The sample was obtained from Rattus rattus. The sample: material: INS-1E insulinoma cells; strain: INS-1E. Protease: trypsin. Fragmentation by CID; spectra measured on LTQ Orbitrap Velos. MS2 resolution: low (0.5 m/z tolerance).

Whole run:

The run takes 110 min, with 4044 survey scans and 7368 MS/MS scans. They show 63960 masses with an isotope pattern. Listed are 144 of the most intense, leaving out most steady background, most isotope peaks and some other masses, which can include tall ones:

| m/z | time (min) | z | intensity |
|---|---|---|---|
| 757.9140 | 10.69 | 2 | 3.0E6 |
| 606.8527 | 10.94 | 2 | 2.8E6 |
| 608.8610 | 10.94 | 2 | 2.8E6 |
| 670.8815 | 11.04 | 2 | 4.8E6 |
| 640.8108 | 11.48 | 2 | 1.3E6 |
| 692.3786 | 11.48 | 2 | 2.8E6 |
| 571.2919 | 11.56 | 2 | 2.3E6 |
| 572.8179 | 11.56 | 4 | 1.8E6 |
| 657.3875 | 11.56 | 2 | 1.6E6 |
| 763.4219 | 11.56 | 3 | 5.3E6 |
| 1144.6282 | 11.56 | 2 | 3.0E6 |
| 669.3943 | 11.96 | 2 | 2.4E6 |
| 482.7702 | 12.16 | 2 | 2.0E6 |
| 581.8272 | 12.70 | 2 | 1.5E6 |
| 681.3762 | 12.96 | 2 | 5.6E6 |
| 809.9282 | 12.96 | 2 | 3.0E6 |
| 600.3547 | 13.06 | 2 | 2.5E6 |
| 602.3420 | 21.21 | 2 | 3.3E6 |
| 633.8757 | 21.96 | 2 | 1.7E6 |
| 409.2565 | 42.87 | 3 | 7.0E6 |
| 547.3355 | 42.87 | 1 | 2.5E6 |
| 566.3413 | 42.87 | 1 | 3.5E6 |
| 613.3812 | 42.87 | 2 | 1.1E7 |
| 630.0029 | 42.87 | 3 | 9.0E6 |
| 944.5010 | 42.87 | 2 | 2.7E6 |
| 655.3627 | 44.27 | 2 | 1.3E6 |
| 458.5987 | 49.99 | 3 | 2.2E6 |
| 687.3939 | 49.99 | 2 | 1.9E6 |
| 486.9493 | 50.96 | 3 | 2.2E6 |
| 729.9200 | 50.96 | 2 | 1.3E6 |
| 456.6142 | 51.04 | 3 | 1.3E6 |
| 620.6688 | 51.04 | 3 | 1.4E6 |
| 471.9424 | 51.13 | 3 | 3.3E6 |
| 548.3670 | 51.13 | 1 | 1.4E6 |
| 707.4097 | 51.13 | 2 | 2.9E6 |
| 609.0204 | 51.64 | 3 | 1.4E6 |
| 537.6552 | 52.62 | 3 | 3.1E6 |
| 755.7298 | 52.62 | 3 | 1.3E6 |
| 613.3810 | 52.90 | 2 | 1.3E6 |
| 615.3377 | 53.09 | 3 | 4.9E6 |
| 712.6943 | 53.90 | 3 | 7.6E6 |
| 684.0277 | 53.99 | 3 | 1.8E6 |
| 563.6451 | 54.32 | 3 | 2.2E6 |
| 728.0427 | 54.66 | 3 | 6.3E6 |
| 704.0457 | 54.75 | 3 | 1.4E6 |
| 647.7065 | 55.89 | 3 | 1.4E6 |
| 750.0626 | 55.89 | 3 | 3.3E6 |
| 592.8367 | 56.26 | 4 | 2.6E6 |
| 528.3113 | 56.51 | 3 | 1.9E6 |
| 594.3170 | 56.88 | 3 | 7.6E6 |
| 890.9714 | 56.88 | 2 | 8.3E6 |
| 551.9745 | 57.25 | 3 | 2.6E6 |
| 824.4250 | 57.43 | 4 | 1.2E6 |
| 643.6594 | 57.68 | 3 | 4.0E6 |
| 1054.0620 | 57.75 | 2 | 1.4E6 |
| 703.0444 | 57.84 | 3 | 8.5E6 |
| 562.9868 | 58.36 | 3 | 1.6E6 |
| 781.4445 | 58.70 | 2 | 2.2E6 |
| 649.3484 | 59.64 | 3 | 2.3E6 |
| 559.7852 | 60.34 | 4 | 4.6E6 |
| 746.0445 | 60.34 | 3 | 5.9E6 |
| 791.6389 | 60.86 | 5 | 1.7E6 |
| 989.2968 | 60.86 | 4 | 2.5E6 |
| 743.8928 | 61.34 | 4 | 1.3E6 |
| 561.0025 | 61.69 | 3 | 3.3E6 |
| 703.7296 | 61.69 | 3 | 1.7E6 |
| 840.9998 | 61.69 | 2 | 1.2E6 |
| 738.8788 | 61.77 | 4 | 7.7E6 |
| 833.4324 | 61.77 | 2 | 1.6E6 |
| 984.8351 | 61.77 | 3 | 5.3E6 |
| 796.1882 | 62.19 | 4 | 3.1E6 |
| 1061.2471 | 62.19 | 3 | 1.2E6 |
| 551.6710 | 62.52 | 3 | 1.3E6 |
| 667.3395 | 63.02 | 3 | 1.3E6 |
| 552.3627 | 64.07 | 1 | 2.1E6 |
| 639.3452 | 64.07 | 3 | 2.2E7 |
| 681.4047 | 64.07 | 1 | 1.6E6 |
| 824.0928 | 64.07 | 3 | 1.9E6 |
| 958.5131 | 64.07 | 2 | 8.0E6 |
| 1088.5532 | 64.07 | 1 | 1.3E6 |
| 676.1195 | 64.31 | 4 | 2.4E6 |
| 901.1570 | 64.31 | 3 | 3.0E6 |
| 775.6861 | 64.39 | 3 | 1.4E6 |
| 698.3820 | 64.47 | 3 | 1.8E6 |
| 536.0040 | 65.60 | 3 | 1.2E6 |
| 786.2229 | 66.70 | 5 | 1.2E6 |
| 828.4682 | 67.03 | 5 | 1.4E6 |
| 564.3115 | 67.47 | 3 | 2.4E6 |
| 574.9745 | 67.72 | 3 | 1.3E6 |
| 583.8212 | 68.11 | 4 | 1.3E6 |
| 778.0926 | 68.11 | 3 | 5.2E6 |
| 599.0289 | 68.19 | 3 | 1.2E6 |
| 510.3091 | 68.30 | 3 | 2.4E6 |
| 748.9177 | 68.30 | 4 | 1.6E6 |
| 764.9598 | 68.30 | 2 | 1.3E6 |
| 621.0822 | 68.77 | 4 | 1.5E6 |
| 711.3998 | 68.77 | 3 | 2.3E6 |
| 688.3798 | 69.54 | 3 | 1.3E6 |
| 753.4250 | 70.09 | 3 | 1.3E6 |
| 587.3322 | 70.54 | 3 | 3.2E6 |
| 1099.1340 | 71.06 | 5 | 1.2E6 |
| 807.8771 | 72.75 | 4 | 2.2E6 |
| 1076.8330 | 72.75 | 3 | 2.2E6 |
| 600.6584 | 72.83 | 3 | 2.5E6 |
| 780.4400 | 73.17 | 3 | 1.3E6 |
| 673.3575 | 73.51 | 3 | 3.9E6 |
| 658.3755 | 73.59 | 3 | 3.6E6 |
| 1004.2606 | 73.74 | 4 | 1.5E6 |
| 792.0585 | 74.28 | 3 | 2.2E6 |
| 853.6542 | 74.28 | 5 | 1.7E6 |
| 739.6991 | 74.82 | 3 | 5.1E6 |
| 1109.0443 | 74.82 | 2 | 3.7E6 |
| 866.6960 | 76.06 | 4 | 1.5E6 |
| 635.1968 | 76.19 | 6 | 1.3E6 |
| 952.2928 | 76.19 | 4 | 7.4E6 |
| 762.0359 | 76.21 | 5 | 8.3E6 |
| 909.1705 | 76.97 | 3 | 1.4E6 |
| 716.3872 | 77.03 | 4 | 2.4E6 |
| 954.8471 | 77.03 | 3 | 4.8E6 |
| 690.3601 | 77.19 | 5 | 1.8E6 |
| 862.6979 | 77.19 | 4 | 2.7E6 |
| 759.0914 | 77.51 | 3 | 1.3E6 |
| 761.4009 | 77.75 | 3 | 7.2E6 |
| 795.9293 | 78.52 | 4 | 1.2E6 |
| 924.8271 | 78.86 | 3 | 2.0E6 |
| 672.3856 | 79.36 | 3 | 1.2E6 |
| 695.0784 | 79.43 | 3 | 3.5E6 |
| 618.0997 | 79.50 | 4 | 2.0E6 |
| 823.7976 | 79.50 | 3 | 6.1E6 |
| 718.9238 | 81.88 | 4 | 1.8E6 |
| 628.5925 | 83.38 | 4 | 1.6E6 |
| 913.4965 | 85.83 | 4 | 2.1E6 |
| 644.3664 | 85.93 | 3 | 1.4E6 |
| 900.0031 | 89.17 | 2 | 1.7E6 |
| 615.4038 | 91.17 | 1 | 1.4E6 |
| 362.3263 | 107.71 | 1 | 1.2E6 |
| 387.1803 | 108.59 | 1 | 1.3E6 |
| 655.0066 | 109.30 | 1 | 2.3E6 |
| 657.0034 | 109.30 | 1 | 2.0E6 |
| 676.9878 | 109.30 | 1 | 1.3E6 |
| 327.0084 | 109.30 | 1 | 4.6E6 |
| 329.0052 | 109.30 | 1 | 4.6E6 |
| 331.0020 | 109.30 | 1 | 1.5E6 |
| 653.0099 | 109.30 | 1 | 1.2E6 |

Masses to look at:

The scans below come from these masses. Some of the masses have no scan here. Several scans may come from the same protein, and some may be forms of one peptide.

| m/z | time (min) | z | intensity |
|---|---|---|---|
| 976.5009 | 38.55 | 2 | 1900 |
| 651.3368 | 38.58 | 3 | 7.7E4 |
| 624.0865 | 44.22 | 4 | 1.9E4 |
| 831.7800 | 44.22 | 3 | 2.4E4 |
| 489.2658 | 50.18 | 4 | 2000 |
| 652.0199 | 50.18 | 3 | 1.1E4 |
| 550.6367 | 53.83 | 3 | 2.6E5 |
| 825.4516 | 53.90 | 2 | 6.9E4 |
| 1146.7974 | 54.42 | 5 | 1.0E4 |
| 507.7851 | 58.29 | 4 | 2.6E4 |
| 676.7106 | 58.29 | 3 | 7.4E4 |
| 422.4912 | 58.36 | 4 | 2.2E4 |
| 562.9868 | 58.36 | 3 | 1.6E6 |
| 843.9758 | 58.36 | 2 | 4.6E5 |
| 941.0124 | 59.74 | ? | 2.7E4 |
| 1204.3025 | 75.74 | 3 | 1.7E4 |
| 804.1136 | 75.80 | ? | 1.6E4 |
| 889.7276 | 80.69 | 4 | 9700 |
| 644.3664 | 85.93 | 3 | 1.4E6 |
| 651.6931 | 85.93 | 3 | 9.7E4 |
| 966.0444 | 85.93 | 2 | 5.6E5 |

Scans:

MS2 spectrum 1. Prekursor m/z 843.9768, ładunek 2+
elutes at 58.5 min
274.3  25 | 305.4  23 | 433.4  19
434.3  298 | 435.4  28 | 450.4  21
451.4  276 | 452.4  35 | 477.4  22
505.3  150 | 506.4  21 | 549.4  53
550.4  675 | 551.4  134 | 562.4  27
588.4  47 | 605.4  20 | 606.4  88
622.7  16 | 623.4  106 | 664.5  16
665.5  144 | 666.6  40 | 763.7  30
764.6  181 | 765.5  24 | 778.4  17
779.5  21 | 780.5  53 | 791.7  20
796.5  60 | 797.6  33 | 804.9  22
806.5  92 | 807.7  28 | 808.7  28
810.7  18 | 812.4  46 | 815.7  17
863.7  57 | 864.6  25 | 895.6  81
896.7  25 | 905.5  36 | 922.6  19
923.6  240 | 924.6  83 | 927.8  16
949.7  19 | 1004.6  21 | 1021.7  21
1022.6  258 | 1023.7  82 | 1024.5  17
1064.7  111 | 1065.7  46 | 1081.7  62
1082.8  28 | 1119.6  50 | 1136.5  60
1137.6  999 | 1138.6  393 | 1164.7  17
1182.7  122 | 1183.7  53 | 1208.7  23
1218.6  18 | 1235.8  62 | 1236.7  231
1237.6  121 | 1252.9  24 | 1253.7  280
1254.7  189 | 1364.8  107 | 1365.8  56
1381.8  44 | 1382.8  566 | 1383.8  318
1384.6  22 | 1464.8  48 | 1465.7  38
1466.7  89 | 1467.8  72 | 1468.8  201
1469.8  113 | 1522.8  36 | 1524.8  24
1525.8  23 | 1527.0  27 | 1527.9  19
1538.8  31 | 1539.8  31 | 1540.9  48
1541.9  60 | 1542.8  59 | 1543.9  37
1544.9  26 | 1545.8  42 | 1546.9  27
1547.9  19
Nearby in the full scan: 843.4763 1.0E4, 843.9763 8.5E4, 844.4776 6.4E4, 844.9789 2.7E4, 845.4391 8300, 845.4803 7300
Rank 1: [+304.2054]-EATW[+31.9898]VVDVK[+304.2054]
Confidence: 90%
Protein: Sterol carrier protein 2 (Scp2, A6JYU0, Rattus norvegicus)
Fragment assignments:
* 1137.6 = b7
* 550.4 = y2
* 1138.6 = b7 isotope
* 434.3 = b1
* 1253.7 = y8
* 451.4 = y1
* 1022.6 = b6
* 923.6 = b5
* 1236.7 = b8
* 1254.7 = y8 isotope
* 764.6 = y4
* 505.3 = b2
* 665.5 = y3
* 551.4 = y2 isotope
* 1182.7 = y7
* 1237.6 = b8 isotope
* 1064.7 = y6-NH3
* 806.5 = b4-H2O
* 606.4 = b3
* 924.6 = b5 isotope
* 1023.7 = b6 isotope
* 1081.7 = y6
* 1235.8 = y8-H2O
* 796.5 = a4
* 863.7 = y5
* 1183.7 = y7 isotope
* 1119.6 = b7-H2O
* 588.4 = b3-H2O
* 1065.7 = y6-NH3 isotope
* 666.6 = y3 isotope
* 905.5 = b5-H2O
* 452.4 = y1 isotope
* 807.7 = b4-H2O isotope
* 1082.8 = y6 isotope
* 435.4 = b1 isotope
* 864.6 = y5 isotope
* 765.5 = y4 isotope
* 1208.7 = a8
* 477.4 = a2
* 506.4 = b2 isotope
* 1004.6 = b6-H2O
* 433.4 = y1-H2O
* 1164.7 = y7-H2O

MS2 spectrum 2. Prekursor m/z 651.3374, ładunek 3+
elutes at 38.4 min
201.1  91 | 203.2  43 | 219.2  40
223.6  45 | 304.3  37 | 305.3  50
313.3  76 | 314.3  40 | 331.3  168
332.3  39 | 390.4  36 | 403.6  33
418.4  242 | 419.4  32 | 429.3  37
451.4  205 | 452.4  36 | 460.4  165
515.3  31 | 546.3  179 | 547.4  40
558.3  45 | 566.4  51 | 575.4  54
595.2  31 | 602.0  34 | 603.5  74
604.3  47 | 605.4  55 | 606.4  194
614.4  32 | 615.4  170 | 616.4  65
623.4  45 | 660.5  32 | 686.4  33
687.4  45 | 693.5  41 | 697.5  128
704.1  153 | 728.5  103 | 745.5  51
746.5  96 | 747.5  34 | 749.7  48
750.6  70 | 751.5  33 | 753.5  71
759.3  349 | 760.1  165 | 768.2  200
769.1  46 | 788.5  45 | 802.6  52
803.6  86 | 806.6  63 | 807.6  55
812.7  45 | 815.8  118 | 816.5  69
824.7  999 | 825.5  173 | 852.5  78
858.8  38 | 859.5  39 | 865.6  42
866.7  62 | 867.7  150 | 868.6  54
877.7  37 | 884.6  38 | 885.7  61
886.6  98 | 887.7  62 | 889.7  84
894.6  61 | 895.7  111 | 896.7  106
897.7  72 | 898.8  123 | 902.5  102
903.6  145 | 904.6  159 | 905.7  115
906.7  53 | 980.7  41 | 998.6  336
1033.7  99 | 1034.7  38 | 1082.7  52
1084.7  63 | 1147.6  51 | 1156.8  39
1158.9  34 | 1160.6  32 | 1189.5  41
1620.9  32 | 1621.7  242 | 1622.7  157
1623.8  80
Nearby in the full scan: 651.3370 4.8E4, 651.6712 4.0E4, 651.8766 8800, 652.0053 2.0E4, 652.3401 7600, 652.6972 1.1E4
Rank 1: [+304.2054]-LQSIGTENTEEN[+0.9840]RR
Confidence: 98%
Protein: Fructose-bisphosphate aldolase A (Aldoa, P05065, Rattus norvegicus)
Fragment assignments:
* 759.3 = y13-H2O++ or y13-NH3++
* 1621.7 = b12
* 418.4 = b1
* 451.4 = y7-H2O++
* 768.2 = y13++
* 546.3 = b2
* 615.4 = b3-H2O
* 331.3 = y2
* 460.4 = y7++
* 904.6 = b6
* 1622.7 = b12 isotope
* 704.1 = y12++
* 905.7 = b6 isotope
* 728.5 = b4-H2O
* 1033.7 = b7
* 886.6 = b6-H2O
* 746.5 = b4
* 803.6 = b5
* 889.7 = b13++
* 313.3 = y2-H2O
* 887.7 = b6-H2O isotope
* 605.4 = a3
* 1147.6 = b8
* 547.4 = b2 isotope
* 1034.7 = b7 isotope
* 429.3 = y3-NH3
* 390.4 = a1
* 747.5 = b4 isotope
* 686.4 = y5-H2O
* 419.4 = b1 isotope
* 660.5 = y11++

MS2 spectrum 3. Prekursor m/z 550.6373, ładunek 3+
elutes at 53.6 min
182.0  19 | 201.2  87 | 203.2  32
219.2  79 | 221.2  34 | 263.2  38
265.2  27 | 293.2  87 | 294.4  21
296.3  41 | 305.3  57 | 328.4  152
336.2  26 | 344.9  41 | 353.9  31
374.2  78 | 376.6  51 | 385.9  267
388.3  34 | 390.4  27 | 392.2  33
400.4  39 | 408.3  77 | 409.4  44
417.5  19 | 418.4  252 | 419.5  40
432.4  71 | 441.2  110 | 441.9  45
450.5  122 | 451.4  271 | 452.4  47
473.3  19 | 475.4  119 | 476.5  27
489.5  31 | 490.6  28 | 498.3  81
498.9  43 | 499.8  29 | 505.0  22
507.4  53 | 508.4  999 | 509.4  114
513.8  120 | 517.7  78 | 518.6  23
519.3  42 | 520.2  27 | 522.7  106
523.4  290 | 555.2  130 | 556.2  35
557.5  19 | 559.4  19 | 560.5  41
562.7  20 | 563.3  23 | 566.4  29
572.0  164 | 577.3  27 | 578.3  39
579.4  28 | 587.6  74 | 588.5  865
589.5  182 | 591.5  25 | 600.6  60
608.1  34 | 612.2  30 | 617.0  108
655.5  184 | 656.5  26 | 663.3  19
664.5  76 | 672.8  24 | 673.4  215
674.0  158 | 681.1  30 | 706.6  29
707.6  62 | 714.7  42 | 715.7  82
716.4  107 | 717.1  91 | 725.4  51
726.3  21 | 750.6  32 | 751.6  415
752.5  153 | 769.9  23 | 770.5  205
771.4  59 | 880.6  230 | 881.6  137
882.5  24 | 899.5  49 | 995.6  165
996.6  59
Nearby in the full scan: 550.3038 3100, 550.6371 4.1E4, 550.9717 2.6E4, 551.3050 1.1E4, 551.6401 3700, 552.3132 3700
Rank 1: [+304.2054]-LGIYEDM[+15.9949]GK[+304.2054]
Confidence: 99%
Protein: Alpha-N-acetylgalactosaminidase (Naga, Q66H12, Rattus norvegicus)
Fragment assignments:
* 508.4 = y2
* 588.5 = b3 or y7++
* 751.6 = b4
* 451.4 = y1
* 385.9 = y4++
* 418.4 = b1
* 880.6 = b5
* 770.5 = y4
* 655.5 = y3
* 995.6 = b6
* 572.0 = b7++
* 752.5 = b4 isotope
* 328.4 = y3++
* 881.6 = b5 isotope
* 450.5 = y5++
* 475.4 = b2
* 509.4 = y2 isotope
* 441.2 = b5++ or y5-H2O++
* 617.0 = y8++
* 498.3 = b6++
* 996.6 = b6 isotope
* 771.4 = y4 isotope
* 899.5 = y5
* 452.4 = y1 isotope
* 560.5 = a3
* 419.5 = b1 isotope
* 390.4 = a1
* 476.5 = b2 isotope
* 656.5 = y3 isotope

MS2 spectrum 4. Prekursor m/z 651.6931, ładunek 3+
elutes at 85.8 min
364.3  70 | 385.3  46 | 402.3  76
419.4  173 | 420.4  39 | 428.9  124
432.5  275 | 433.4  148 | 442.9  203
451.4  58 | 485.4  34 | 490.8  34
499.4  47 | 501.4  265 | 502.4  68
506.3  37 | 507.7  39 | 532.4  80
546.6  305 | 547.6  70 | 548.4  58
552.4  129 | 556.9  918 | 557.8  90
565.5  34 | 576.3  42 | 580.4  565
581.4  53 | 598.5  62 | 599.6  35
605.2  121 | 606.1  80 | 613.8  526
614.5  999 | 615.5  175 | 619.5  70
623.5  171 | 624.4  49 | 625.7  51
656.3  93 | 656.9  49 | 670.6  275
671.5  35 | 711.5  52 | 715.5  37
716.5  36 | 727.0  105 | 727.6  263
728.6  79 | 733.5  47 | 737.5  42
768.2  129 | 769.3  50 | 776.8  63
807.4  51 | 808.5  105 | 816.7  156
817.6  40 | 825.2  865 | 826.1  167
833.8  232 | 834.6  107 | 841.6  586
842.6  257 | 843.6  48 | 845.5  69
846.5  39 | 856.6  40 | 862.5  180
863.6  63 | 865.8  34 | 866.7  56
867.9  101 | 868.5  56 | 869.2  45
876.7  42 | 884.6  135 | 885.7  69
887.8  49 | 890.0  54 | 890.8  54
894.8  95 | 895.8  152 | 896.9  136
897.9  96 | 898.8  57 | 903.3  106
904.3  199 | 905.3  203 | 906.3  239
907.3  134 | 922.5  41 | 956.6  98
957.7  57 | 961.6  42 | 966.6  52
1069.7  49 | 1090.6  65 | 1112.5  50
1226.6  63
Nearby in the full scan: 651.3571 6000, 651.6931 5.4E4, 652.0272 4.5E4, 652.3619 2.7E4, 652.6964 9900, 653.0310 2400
Rank 1: [+304.2054]-NLNSEIDNILVNLR with a sodium ion in place of a proton (+21.982 Da) (unlocalised)
Confidence: 90%
Protein: Trifunctional enzyme subunit alpha, mitochondrial (Hadha, Q64428, Rattus norvegicus)
Fragment assignments:
* 614.5 = y5
* 556.9 = b7++
* 841.6 = y7
* 613.8 = b8++
* 670.6 = b9++
* 501.4 = y4
* 727.6 = y6
* 842.6 = y7 isotope
* 833.8 = b12++
* 615.5 = y5 isotope
* 419.4 = b1
* 884.6 = b5
* 768.2 = y13++
* 727.0 = b10++
* 956.6 = y8
* 532.4 = b2
* 728.6 = y6 isotope
* 402.3 = y3
* 885.7 = b5 isotope
* 502.4 = y4 isotope
* 1226.6 = b8
* 957.7 = y8 isotope
* 711.5 = y12++
* 1112.5 = b7
* 1069.7 = y9
* 733.5 = b4
* 385.3 = y3-NH3
* 420.4 = b1 isotope

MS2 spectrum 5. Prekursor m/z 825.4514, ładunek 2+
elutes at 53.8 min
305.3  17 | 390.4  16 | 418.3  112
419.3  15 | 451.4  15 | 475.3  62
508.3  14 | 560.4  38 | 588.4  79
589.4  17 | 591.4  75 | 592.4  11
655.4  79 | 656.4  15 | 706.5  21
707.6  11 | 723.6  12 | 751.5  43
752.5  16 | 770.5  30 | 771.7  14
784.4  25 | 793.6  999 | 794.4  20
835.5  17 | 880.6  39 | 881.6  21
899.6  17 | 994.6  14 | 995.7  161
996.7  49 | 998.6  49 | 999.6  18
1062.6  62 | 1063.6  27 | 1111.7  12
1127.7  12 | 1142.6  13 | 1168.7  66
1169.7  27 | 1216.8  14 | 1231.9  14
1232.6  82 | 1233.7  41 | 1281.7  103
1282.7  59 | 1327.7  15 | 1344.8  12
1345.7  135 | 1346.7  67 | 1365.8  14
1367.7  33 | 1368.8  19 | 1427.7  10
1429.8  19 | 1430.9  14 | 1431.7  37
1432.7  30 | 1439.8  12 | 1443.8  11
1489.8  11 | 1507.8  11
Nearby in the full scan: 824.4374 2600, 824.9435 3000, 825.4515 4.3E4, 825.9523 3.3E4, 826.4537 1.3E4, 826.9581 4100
Same neutral mass as scan 3, at another charge and at about the same time. Shared peaks include scan 3's b1, b2, b4, b5, b6, y1, y3 and y4.
Rank 1: [+304.2054]-LGIYEDM[+15.9949]GK[+304.2054]
Confidence: 99%
Protein: Alpha-N-acetylgalactosaminidase (Naga, Q66H12, Rattus norvegicus)
Fragment assignments:
* 995.7 = b6
* 418.3 = b1
* 1232.6 = y8
* 655.4 = y3
* 588.4 = b3
* 1062.6 = y6
* 475.3 = b2
* 996.7 = b6 isotope
* 751.5 = b4
* 1233.7 = y8 isotope
* 880.6 = b5
* 560.4 = a3
* 770.5 = y4
* 1063.6 = y6 isotope
* 589.4 = b3 isotope
* 752.5 = b4 isotope
* 419.3 = b1 isotope
* 451.4 = y1
* 656.4 = y3 isotope
* 771.7 = y4 isotope
* 1142.6 = b7

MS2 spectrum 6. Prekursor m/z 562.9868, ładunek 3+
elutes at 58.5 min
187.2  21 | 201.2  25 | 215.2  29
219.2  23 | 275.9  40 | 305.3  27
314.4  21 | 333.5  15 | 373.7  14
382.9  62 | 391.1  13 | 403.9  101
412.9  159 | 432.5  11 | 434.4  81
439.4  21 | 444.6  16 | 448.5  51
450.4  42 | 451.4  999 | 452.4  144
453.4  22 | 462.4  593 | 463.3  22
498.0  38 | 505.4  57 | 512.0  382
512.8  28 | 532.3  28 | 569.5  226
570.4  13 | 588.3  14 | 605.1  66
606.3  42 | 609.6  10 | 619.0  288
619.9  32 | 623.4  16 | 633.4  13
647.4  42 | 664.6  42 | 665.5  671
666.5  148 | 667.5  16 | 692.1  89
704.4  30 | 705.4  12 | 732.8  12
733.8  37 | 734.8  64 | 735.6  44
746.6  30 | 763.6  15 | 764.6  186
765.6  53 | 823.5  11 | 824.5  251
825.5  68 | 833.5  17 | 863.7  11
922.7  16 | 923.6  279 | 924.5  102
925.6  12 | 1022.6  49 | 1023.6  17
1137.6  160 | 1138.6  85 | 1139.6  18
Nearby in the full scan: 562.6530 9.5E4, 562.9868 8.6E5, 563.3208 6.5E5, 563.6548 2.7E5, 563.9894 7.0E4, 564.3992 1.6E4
Same neutral mass as scan 1, in a different charge state and at about the same time. The peaks in common include that scan's b1, b2, b5, b6, b7, y1, y3 and y4.
Rank 1: [+304.2054]-EATW[+31.9898]VVDVK[+304.2054]
Confidence: 90%
Protein: Sterol carrier protein 2 (Scp2, A6JYU0, Rattus norvegicus)
Fragment assignments:
* 451.4 = y1
* 665.5 = y3
* 462.4 = b5++
* 512.0 = b6++
* 619.0 = b8++
* 923.6 = b5
* 824.5 = b4
* 569.5 = b7++
* 764.6 = y4
* 1137.6 = b7
* 412.9 = b4++
* 666.5 = y3 isotope
* 452.4 = y1 isotope
* 924.5 = b5 isotope
* 403.9 = b4-H2O++
* 1138.6 = b7 isotope
* 434.4 = b1
* 825.5 = b4 isotope
* 382.9 = y4++
* 505.4 = b2
* 765.6 = y4 isotope
* 1022.6 = b6
* 647.4 = y3-H2O
* 275.9 = y2++
* 746.6 = y4-H2O
* 1023.6 = b6 isotope

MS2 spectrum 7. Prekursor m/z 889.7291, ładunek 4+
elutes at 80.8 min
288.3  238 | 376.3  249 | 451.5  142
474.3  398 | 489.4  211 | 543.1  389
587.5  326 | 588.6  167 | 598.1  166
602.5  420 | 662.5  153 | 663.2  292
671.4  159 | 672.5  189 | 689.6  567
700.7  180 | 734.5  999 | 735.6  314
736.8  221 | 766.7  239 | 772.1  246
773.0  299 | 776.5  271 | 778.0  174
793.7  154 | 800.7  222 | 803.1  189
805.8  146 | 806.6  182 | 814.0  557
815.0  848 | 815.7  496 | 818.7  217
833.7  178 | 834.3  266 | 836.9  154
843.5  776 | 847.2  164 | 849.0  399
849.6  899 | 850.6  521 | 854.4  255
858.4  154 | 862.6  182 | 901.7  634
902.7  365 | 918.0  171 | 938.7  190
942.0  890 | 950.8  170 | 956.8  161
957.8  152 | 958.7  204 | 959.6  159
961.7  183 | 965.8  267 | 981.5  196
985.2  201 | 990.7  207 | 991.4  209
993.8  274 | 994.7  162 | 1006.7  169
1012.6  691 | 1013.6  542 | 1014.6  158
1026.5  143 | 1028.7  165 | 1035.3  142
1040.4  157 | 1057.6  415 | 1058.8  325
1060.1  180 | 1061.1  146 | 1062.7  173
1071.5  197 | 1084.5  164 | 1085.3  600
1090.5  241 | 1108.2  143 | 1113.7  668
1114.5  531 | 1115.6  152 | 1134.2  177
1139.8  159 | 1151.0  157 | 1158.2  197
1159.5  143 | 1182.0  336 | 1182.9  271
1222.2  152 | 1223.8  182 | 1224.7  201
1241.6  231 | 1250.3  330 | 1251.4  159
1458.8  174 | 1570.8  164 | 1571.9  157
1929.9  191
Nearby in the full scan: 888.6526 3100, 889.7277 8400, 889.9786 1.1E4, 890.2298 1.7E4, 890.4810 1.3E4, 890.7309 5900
Rank 1: [+304.2054]-ALLSPDGVHK[+304.2054]PFDLSEQTYDFLGEIR
Confidence: 99%
Protein: Nephrocystin 1 (Nphp1, A0ABK0LIM9, Rattus norvegicus)
Fragment assignments:
* 734.5 = y6
* 849.6 = y7
* 942.0 = b20+++
* 843.5 = y14++
* 1012.6 = y8
* 1113.7 = y9
* 901.7 = b6
* 689.6 = b4
* 814.0 = b10++
* 1013.6 = y8 isotope
* 1114.5 = y9 isotope
* 850.6 = y7 isotope
* 602.5 = b3
* 1057.6 = b8
* 849.0 = b18+++
* 474.3 = y4
* 902.7 = b6 isotope
* 1182.0 = y17++
* 1250.3 = y18++
* 587.5 = y5
* 1058.8 = b8 isotope
* 735.6 = y6 isotope
* 993.8 = b13++
* 965.8 = y16++
* 376.3 = b1
* 288.3 = y2
* 1241.6 = y10
* 489.4 = b2
* 958.7 = b7
* 1158.2 = b16++
* 1929.9 = y16
* 862.6 = b11++
* 588.6 = y5 isotope
* 598.1 = b9++
* 1570.8 = y13
* 671.4 = b4-H2O
* 959.6 = b7 isotope
* 1571.9 = y13 isotope
* 1222.2 = b17++

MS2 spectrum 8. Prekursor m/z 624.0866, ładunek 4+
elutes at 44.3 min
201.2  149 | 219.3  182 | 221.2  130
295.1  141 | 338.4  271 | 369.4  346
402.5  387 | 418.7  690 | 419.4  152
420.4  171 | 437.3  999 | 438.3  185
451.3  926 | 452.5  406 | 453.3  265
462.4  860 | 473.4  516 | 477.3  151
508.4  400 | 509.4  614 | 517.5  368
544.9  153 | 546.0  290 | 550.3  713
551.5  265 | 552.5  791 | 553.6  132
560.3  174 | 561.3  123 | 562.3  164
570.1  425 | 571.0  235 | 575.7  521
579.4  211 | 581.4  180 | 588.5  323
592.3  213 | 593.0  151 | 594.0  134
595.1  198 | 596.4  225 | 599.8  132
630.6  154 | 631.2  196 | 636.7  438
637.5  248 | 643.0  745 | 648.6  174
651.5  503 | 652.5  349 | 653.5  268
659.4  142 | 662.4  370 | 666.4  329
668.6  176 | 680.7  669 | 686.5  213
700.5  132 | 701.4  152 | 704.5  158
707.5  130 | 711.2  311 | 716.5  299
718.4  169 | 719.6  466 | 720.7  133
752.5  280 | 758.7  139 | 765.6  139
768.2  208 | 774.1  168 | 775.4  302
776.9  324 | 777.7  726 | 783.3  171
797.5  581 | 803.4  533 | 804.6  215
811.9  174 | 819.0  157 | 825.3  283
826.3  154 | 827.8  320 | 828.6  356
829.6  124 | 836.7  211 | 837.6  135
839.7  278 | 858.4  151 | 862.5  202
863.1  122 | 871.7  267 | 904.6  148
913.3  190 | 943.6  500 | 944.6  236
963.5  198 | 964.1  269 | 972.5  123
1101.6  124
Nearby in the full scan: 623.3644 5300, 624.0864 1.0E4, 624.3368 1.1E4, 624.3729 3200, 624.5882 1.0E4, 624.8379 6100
Rank 1: [+304.2054]-K[+304.2054]VSPESSDDTSTTIVYR
Confidence: 99%
Protein: Isoform 2 of Glutaminase kidney isoform, mitochondrial (Gls, P13264-2, Rattus norvegicus)
Fragment assignments:
* 437.3 = y3
* 462.4 = b3++
* 777.7 = b9++
* 550.3 = y4
* 418.7 = b2++
* 575.7 = b5++
* 651.5 = y5
* 662.4 = b7++
* 369.4 = b1++
* 827.8 = b10++
* 752.5 = y6
* 338.4 = y2
* 871.7 = b11++
* 551.5 = y4 isotope
* 836.7 = b2
* 438.3 = y3 isotope
* 837.6 = b2 isotope
* 972.5 = b13++

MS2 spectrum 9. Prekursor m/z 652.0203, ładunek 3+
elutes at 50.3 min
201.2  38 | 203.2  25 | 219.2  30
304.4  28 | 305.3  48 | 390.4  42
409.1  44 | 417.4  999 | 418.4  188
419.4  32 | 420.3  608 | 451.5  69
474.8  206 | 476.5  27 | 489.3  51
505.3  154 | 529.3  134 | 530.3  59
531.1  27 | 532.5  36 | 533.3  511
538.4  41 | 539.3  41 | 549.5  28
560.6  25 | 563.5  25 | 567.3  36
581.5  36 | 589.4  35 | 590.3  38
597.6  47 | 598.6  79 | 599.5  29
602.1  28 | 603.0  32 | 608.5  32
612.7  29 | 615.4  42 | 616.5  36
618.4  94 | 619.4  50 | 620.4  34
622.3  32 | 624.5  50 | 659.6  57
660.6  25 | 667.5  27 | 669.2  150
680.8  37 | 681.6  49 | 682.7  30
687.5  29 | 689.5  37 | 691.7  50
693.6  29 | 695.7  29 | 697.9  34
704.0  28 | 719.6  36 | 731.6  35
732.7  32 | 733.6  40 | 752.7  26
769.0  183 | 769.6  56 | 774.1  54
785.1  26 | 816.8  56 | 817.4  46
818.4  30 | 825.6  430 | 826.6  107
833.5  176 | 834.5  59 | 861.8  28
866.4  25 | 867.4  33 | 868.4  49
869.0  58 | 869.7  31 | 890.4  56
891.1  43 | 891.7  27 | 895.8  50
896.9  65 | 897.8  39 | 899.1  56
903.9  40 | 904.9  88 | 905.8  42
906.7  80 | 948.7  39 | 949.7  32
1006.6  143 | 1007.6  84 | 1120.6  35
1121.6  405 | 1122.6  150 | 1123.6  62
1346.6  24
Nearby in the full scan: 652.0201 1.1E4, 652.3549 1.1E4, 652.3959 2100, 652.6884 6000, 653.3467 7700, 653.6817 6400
Rank 1: [+304.2054]-IAELC[+57.0215]DDPK[+304.2054]ER
Confidence: 99%
Protein: Vinculin (Vcl, P85972, Rattus norvegicus)
Fragment assignments:
* 417.4 = y4++
* 825.6 = b9++
* 1121.6 = b7
* 474.8 = y5++
* 769.0 = y10++
* 833.5 = y4
* 669.2 = y8++
* 1122.6 = b7 isotope
* 1006.6 = b6
* 618.4 = b3
* 1007.6 = b6 isotope
* 834.5 = y4 isotope
* 489.3 = b2
* 619.4 = b3 isotope
* 390.4 = a1
* 948.7 = y5
* 731.6 = b4

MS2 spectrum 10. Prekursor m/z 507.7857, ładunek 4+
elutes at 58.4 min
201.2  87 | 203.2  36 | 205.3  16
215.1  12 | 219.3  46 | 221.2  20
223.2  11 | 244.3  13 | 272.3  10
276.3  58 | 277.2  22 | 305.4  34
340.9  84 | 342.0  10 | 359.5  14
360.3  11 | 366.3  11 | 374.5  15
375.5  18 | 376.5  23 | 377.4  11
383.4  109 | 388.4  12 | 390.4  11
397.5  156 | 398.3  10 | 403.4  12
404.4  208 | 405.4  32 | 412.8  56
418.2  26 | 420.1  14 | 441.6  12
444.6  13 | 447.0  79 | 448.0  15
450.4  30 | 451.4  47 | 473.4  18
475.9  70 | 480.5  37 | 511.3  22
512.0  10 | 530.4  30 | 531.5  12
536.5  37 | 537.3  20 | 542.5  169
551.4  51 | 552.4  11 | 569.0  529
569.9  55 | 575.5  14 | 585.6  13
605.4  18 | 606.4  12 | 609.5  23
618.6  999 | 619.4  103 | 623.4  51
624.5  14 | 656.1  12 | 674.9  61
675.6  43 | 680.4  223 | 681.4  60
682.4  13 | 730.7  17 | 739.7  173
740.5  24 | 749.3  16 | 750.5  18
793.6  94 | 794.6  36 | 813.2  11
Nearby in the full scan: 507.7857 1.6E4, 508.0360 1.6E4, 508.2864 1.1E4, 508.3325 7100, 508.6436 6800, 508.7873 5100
Rank 1: [+304.2054]-VM[+15.9949]EIVDADEK[+304.2054]VR
Confidence: 99%
Protein: FACT complex subunit (Supt16h, D4A4J0, Rattus norvegicus)
Fragment assignments:
* 618.6 = y8++
* 569.0 = y7++
* 680.4 = b3
* 404.4 = b1
* 739.7 = y10++
* 542.5 = y11+++
* 397.5 = b4++
* 793.6 = b4
* 340.9 = b3++
* 674.9 = y9++
* 681.4 = b3 isotope
* 551.4 = b2
* 794.6 = b4 isotope
* 405.4 = b1 isotope
* 376.5 = a1
* 552.4 = b2 isotope

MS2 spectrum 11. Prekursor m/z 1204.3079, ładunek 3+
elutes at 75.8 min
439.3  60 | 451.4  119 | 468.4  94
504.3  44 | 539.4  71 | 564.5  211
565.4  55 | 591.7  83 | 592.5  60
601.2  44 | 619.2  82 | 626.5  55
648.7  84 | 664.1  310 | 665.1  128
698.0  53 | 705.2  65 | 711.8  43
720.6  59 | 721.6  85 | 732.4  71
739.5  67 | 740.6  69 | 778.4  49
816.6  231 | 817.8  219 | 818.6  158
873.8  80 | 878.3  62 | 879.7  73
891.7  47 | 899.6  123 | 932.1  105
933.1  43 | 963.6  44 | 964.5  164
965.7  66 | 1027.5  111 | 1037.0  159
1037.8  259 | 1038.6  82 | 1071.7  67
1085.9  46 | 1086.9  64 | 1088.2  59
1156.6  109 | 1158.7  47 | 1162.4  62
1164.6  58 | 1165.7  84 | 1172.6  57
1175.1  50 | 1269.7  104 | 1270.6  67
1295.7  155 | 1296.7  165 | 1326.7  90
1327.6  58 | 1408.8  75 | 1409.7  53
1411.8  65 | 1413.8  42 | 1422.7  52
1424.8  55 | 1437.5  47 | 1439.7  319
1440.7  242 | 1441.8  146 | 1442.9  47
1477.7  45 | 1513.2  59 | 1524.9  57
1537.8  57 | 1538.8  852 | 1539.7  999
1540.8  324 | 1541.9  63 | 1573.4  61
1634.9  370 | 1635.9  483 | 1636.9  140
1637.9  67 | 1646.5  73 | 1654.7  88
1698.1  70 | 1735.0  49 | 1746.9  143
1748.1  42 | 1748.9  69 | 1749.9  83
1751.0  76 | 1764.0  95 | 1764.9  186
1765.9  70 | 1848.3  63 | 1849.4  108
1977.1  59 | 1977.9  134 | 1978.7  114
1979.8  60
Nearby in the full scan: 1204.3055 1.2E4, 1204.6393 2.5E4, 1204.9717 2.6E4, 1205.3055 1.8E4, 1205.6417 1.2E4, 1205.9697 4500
Rank 1: unassigned

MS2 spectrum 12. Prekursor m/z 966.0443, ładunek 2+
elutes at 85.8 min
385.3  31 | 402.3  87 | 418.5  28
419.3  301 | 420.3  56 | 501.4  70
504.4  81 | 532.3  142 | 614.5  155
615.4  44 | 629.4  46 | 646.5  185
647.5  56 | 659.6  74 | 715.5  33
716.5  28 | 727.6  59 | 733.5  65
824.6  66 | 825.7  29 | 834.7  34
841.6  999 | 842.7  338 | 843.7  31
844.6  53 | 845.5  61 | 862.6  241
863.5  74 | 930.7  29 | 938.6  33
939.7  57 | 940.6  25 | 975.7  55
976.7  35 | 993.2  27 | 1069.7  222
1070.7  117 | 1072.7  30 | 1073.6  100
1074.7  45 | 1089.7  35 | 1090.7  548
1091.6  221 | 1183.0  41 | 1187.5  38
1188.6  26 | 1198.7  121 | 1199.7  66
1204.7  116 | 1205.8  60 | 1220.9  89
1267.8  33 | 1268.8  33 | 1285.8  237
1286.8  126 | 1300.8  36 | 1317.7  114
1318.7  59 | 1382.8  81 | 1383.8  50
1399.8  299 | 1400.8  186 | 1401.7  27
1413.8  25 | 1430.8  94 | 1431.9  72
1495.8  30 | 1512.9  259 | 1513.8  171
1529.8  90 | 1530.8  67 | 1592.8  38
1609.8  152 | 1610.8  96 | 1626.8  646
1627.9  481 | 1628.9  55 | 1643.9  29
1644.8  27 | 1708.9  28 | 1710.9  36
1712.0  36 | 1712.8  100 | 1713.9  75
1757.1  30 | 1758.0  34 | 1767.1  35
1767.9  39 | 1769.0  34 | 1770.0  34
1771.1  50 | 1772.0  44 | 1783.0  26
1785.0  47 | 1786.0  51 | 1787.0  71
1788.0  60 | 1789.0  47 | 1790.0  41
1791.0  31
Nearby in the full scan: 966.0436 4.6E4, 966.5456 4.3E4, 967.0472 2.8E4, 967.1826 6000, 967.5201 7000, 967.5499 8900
Compared with scan 4, this peptide measures about 21.98 Da lighter. Shared peaks include that scan's b2, b4, y3, y4, y5, y6, y7 and y9. Shifted by that mass: that scan's b5 to 862.6, b7 to 1090.7, b8 to 1204.7.
Rank 1: [+304.2054]-NLNSEIDNILVNLR
Confidence: 99%
Protein: Trifunctional enzyme subunit alpha, mitochondrial (Hadha, Q64428, Rattus norvegicus)
Fragment assignments:
* 841.6 = y7
* 1626.8 = b12-NH3
* 1090.7 = b7
* 1627.9 = b12-NH3 isotope
* 842.7 = y7 isotope
* 419.3 = b1
* 1399.8 = y12
* 1512.9 = y13
* 862.6 = b5
* 1285.8 = y11
* 1069.7 = y9
* 1091.6 = b7 isotope
* 1400.8 = y12 isotope
* 646.5 = b3
* 1513.8 = y13 isotope
* 614.5 = y5
* 532.3 = b2
* 1286.8 = y11 isotope
* 1198.7 = y10
* 1070.7 = y9 isotope
* 1204.7 = b8
* 1317.7 = b9
* 1073.6 = b7-NH3
* 1430.8 = b10
* 1529.8 = b11
* 402.3 = y3
* 504.4 = a2
* 1382.8 = y12-NH3
* 863.5 = b5 isotope
* 1431.9 = b10 isotope
* 501.4 = y4
* 1530.8 = b11 isotope
* 1199.7 = y10 isotope
* 824.6 = y7-NH3
* 733.5 = b4
* 845.5 = b5-NH3
* 1205.8 = b8 isotope
* 727.6 = y6
* 1318.7 = b9 isotope
* 420.3 = b1 isotope
* 647.5 = b3 isotope
* 975.7 = b6
* 844.6 = b5-H2O
* 1383.8 = y12-NH3 isotope
* 629.4 = b3-NH3
* 1074.7 = b7-NH3 isotope
* 615.4 = y5 isotope
* 1300.8 = b9-NH3
* 976.7 = b6 isotope
* 1758.0 = b13 isotope
* 1267.8 = y11-H2O
* 715.5 = b4-H2O
* 938.6 = y8-H2O
* 385.3 = y3-NH3
* 1757.1 = b13
* 1495.8 = y13-NH3
* 1643.9 = b12
* 825.7 = y7-NH3 isotope
* 1644.8 = b12 isotope
* 1413.8 = b10-NH3

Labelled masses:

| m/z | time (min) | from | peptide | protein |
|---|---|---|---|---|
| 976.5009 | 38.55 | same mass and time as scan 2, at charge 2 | [+304.2054]-LQSIGTENTEEN[+0.9840]RR | Aldoa |
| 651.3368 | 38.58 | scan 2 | [+304.2054]-LQSIGTENTEEN[+0.9840]RR | Aldoa |
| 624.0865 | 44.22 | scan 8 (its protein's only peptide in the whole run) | [+304.2054]-K[+304.2054]VSPESSDDTSTTIVYR | Gls (rests on one peptide) |
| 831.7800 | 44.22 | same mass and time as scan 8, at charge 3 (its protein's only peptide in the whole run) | [+304.2054]-K[+304.2054]VSPESSDDTSTTIVYR | Gls (rests on one peptide) |
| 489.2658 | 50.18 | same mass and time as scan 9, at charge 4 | [+304.2054]-IAELC[+57.0215]DDPK[+304.2054]ER | Vcl |
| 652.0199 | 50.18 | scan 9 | [+304.2054]-IAELC[+57.0215]DDPK[+304.2054]ER | Vcl |
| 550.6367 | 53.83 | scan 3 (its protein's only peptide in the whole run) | [+304.2054]-LGIYEDM[+15.9949]GK[+304.2054] | Naga (rests on one peptide) |
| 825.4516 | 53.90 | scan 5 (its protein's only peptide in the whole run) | [+304.2054]-LGIYEDM[+15.9949]GK[+304.2054] | Naga (rests on one peptide) |
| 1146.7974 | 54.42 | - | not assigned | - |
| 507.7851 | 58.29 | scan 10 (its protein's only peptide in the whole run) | [+304.2054]-VM[+15.9949]EIVDADEK[+304.2054]VR | Supt16h (rests on one peptide) |
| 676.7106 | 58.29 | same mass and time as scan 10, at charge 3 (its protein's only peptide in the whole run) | [+304.2054]-VM[+15.9949]EIVDADEK[+304.2054]VR | Supt16h (rests on one peptide) |
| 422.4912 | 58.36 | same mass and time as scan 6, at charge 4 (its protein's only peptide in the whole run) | [+304.2054]-EATW[+31.9898]VVDVK[+304.2054] | Scp2 (rests on one peptide) |
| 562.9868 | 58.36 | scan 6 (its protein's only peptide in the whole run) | [+304.2054]-EATW[+31.9898]VVDVK[+304.2054] | Scp2 (rests on one peptide) |
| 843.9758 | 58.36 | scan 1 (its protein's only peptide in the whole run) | [+304.2054]-EATW[+31.9898]VVDVK[+304.2054] | Scp2 (rests on one peptide) |
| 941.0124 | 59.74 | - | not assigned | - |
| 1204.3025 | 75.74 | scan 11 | not assigned | - |
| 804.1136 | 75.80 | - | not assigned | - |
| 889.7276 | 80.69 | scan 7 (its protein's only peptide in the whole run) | [+304.2054]-ALLSPDGVHK[+304.2054]PFDLSEQTYDFLGEIR | Nphp1 (rests on one peptide) |
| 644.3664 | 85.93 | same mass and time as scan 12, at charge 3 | [+304.2054]-NLNSEIDNILVNLR | Hadha |
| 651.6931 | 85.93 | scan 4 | [+304.2054]-NLNSEIDNILVNLR with a sodium ion in place of a proton (+21.982 Da) (unlocalised) | Hadha |
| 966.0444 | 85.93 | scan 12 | [+304.2054]-NLNSEIDNILVNLR | Hadha |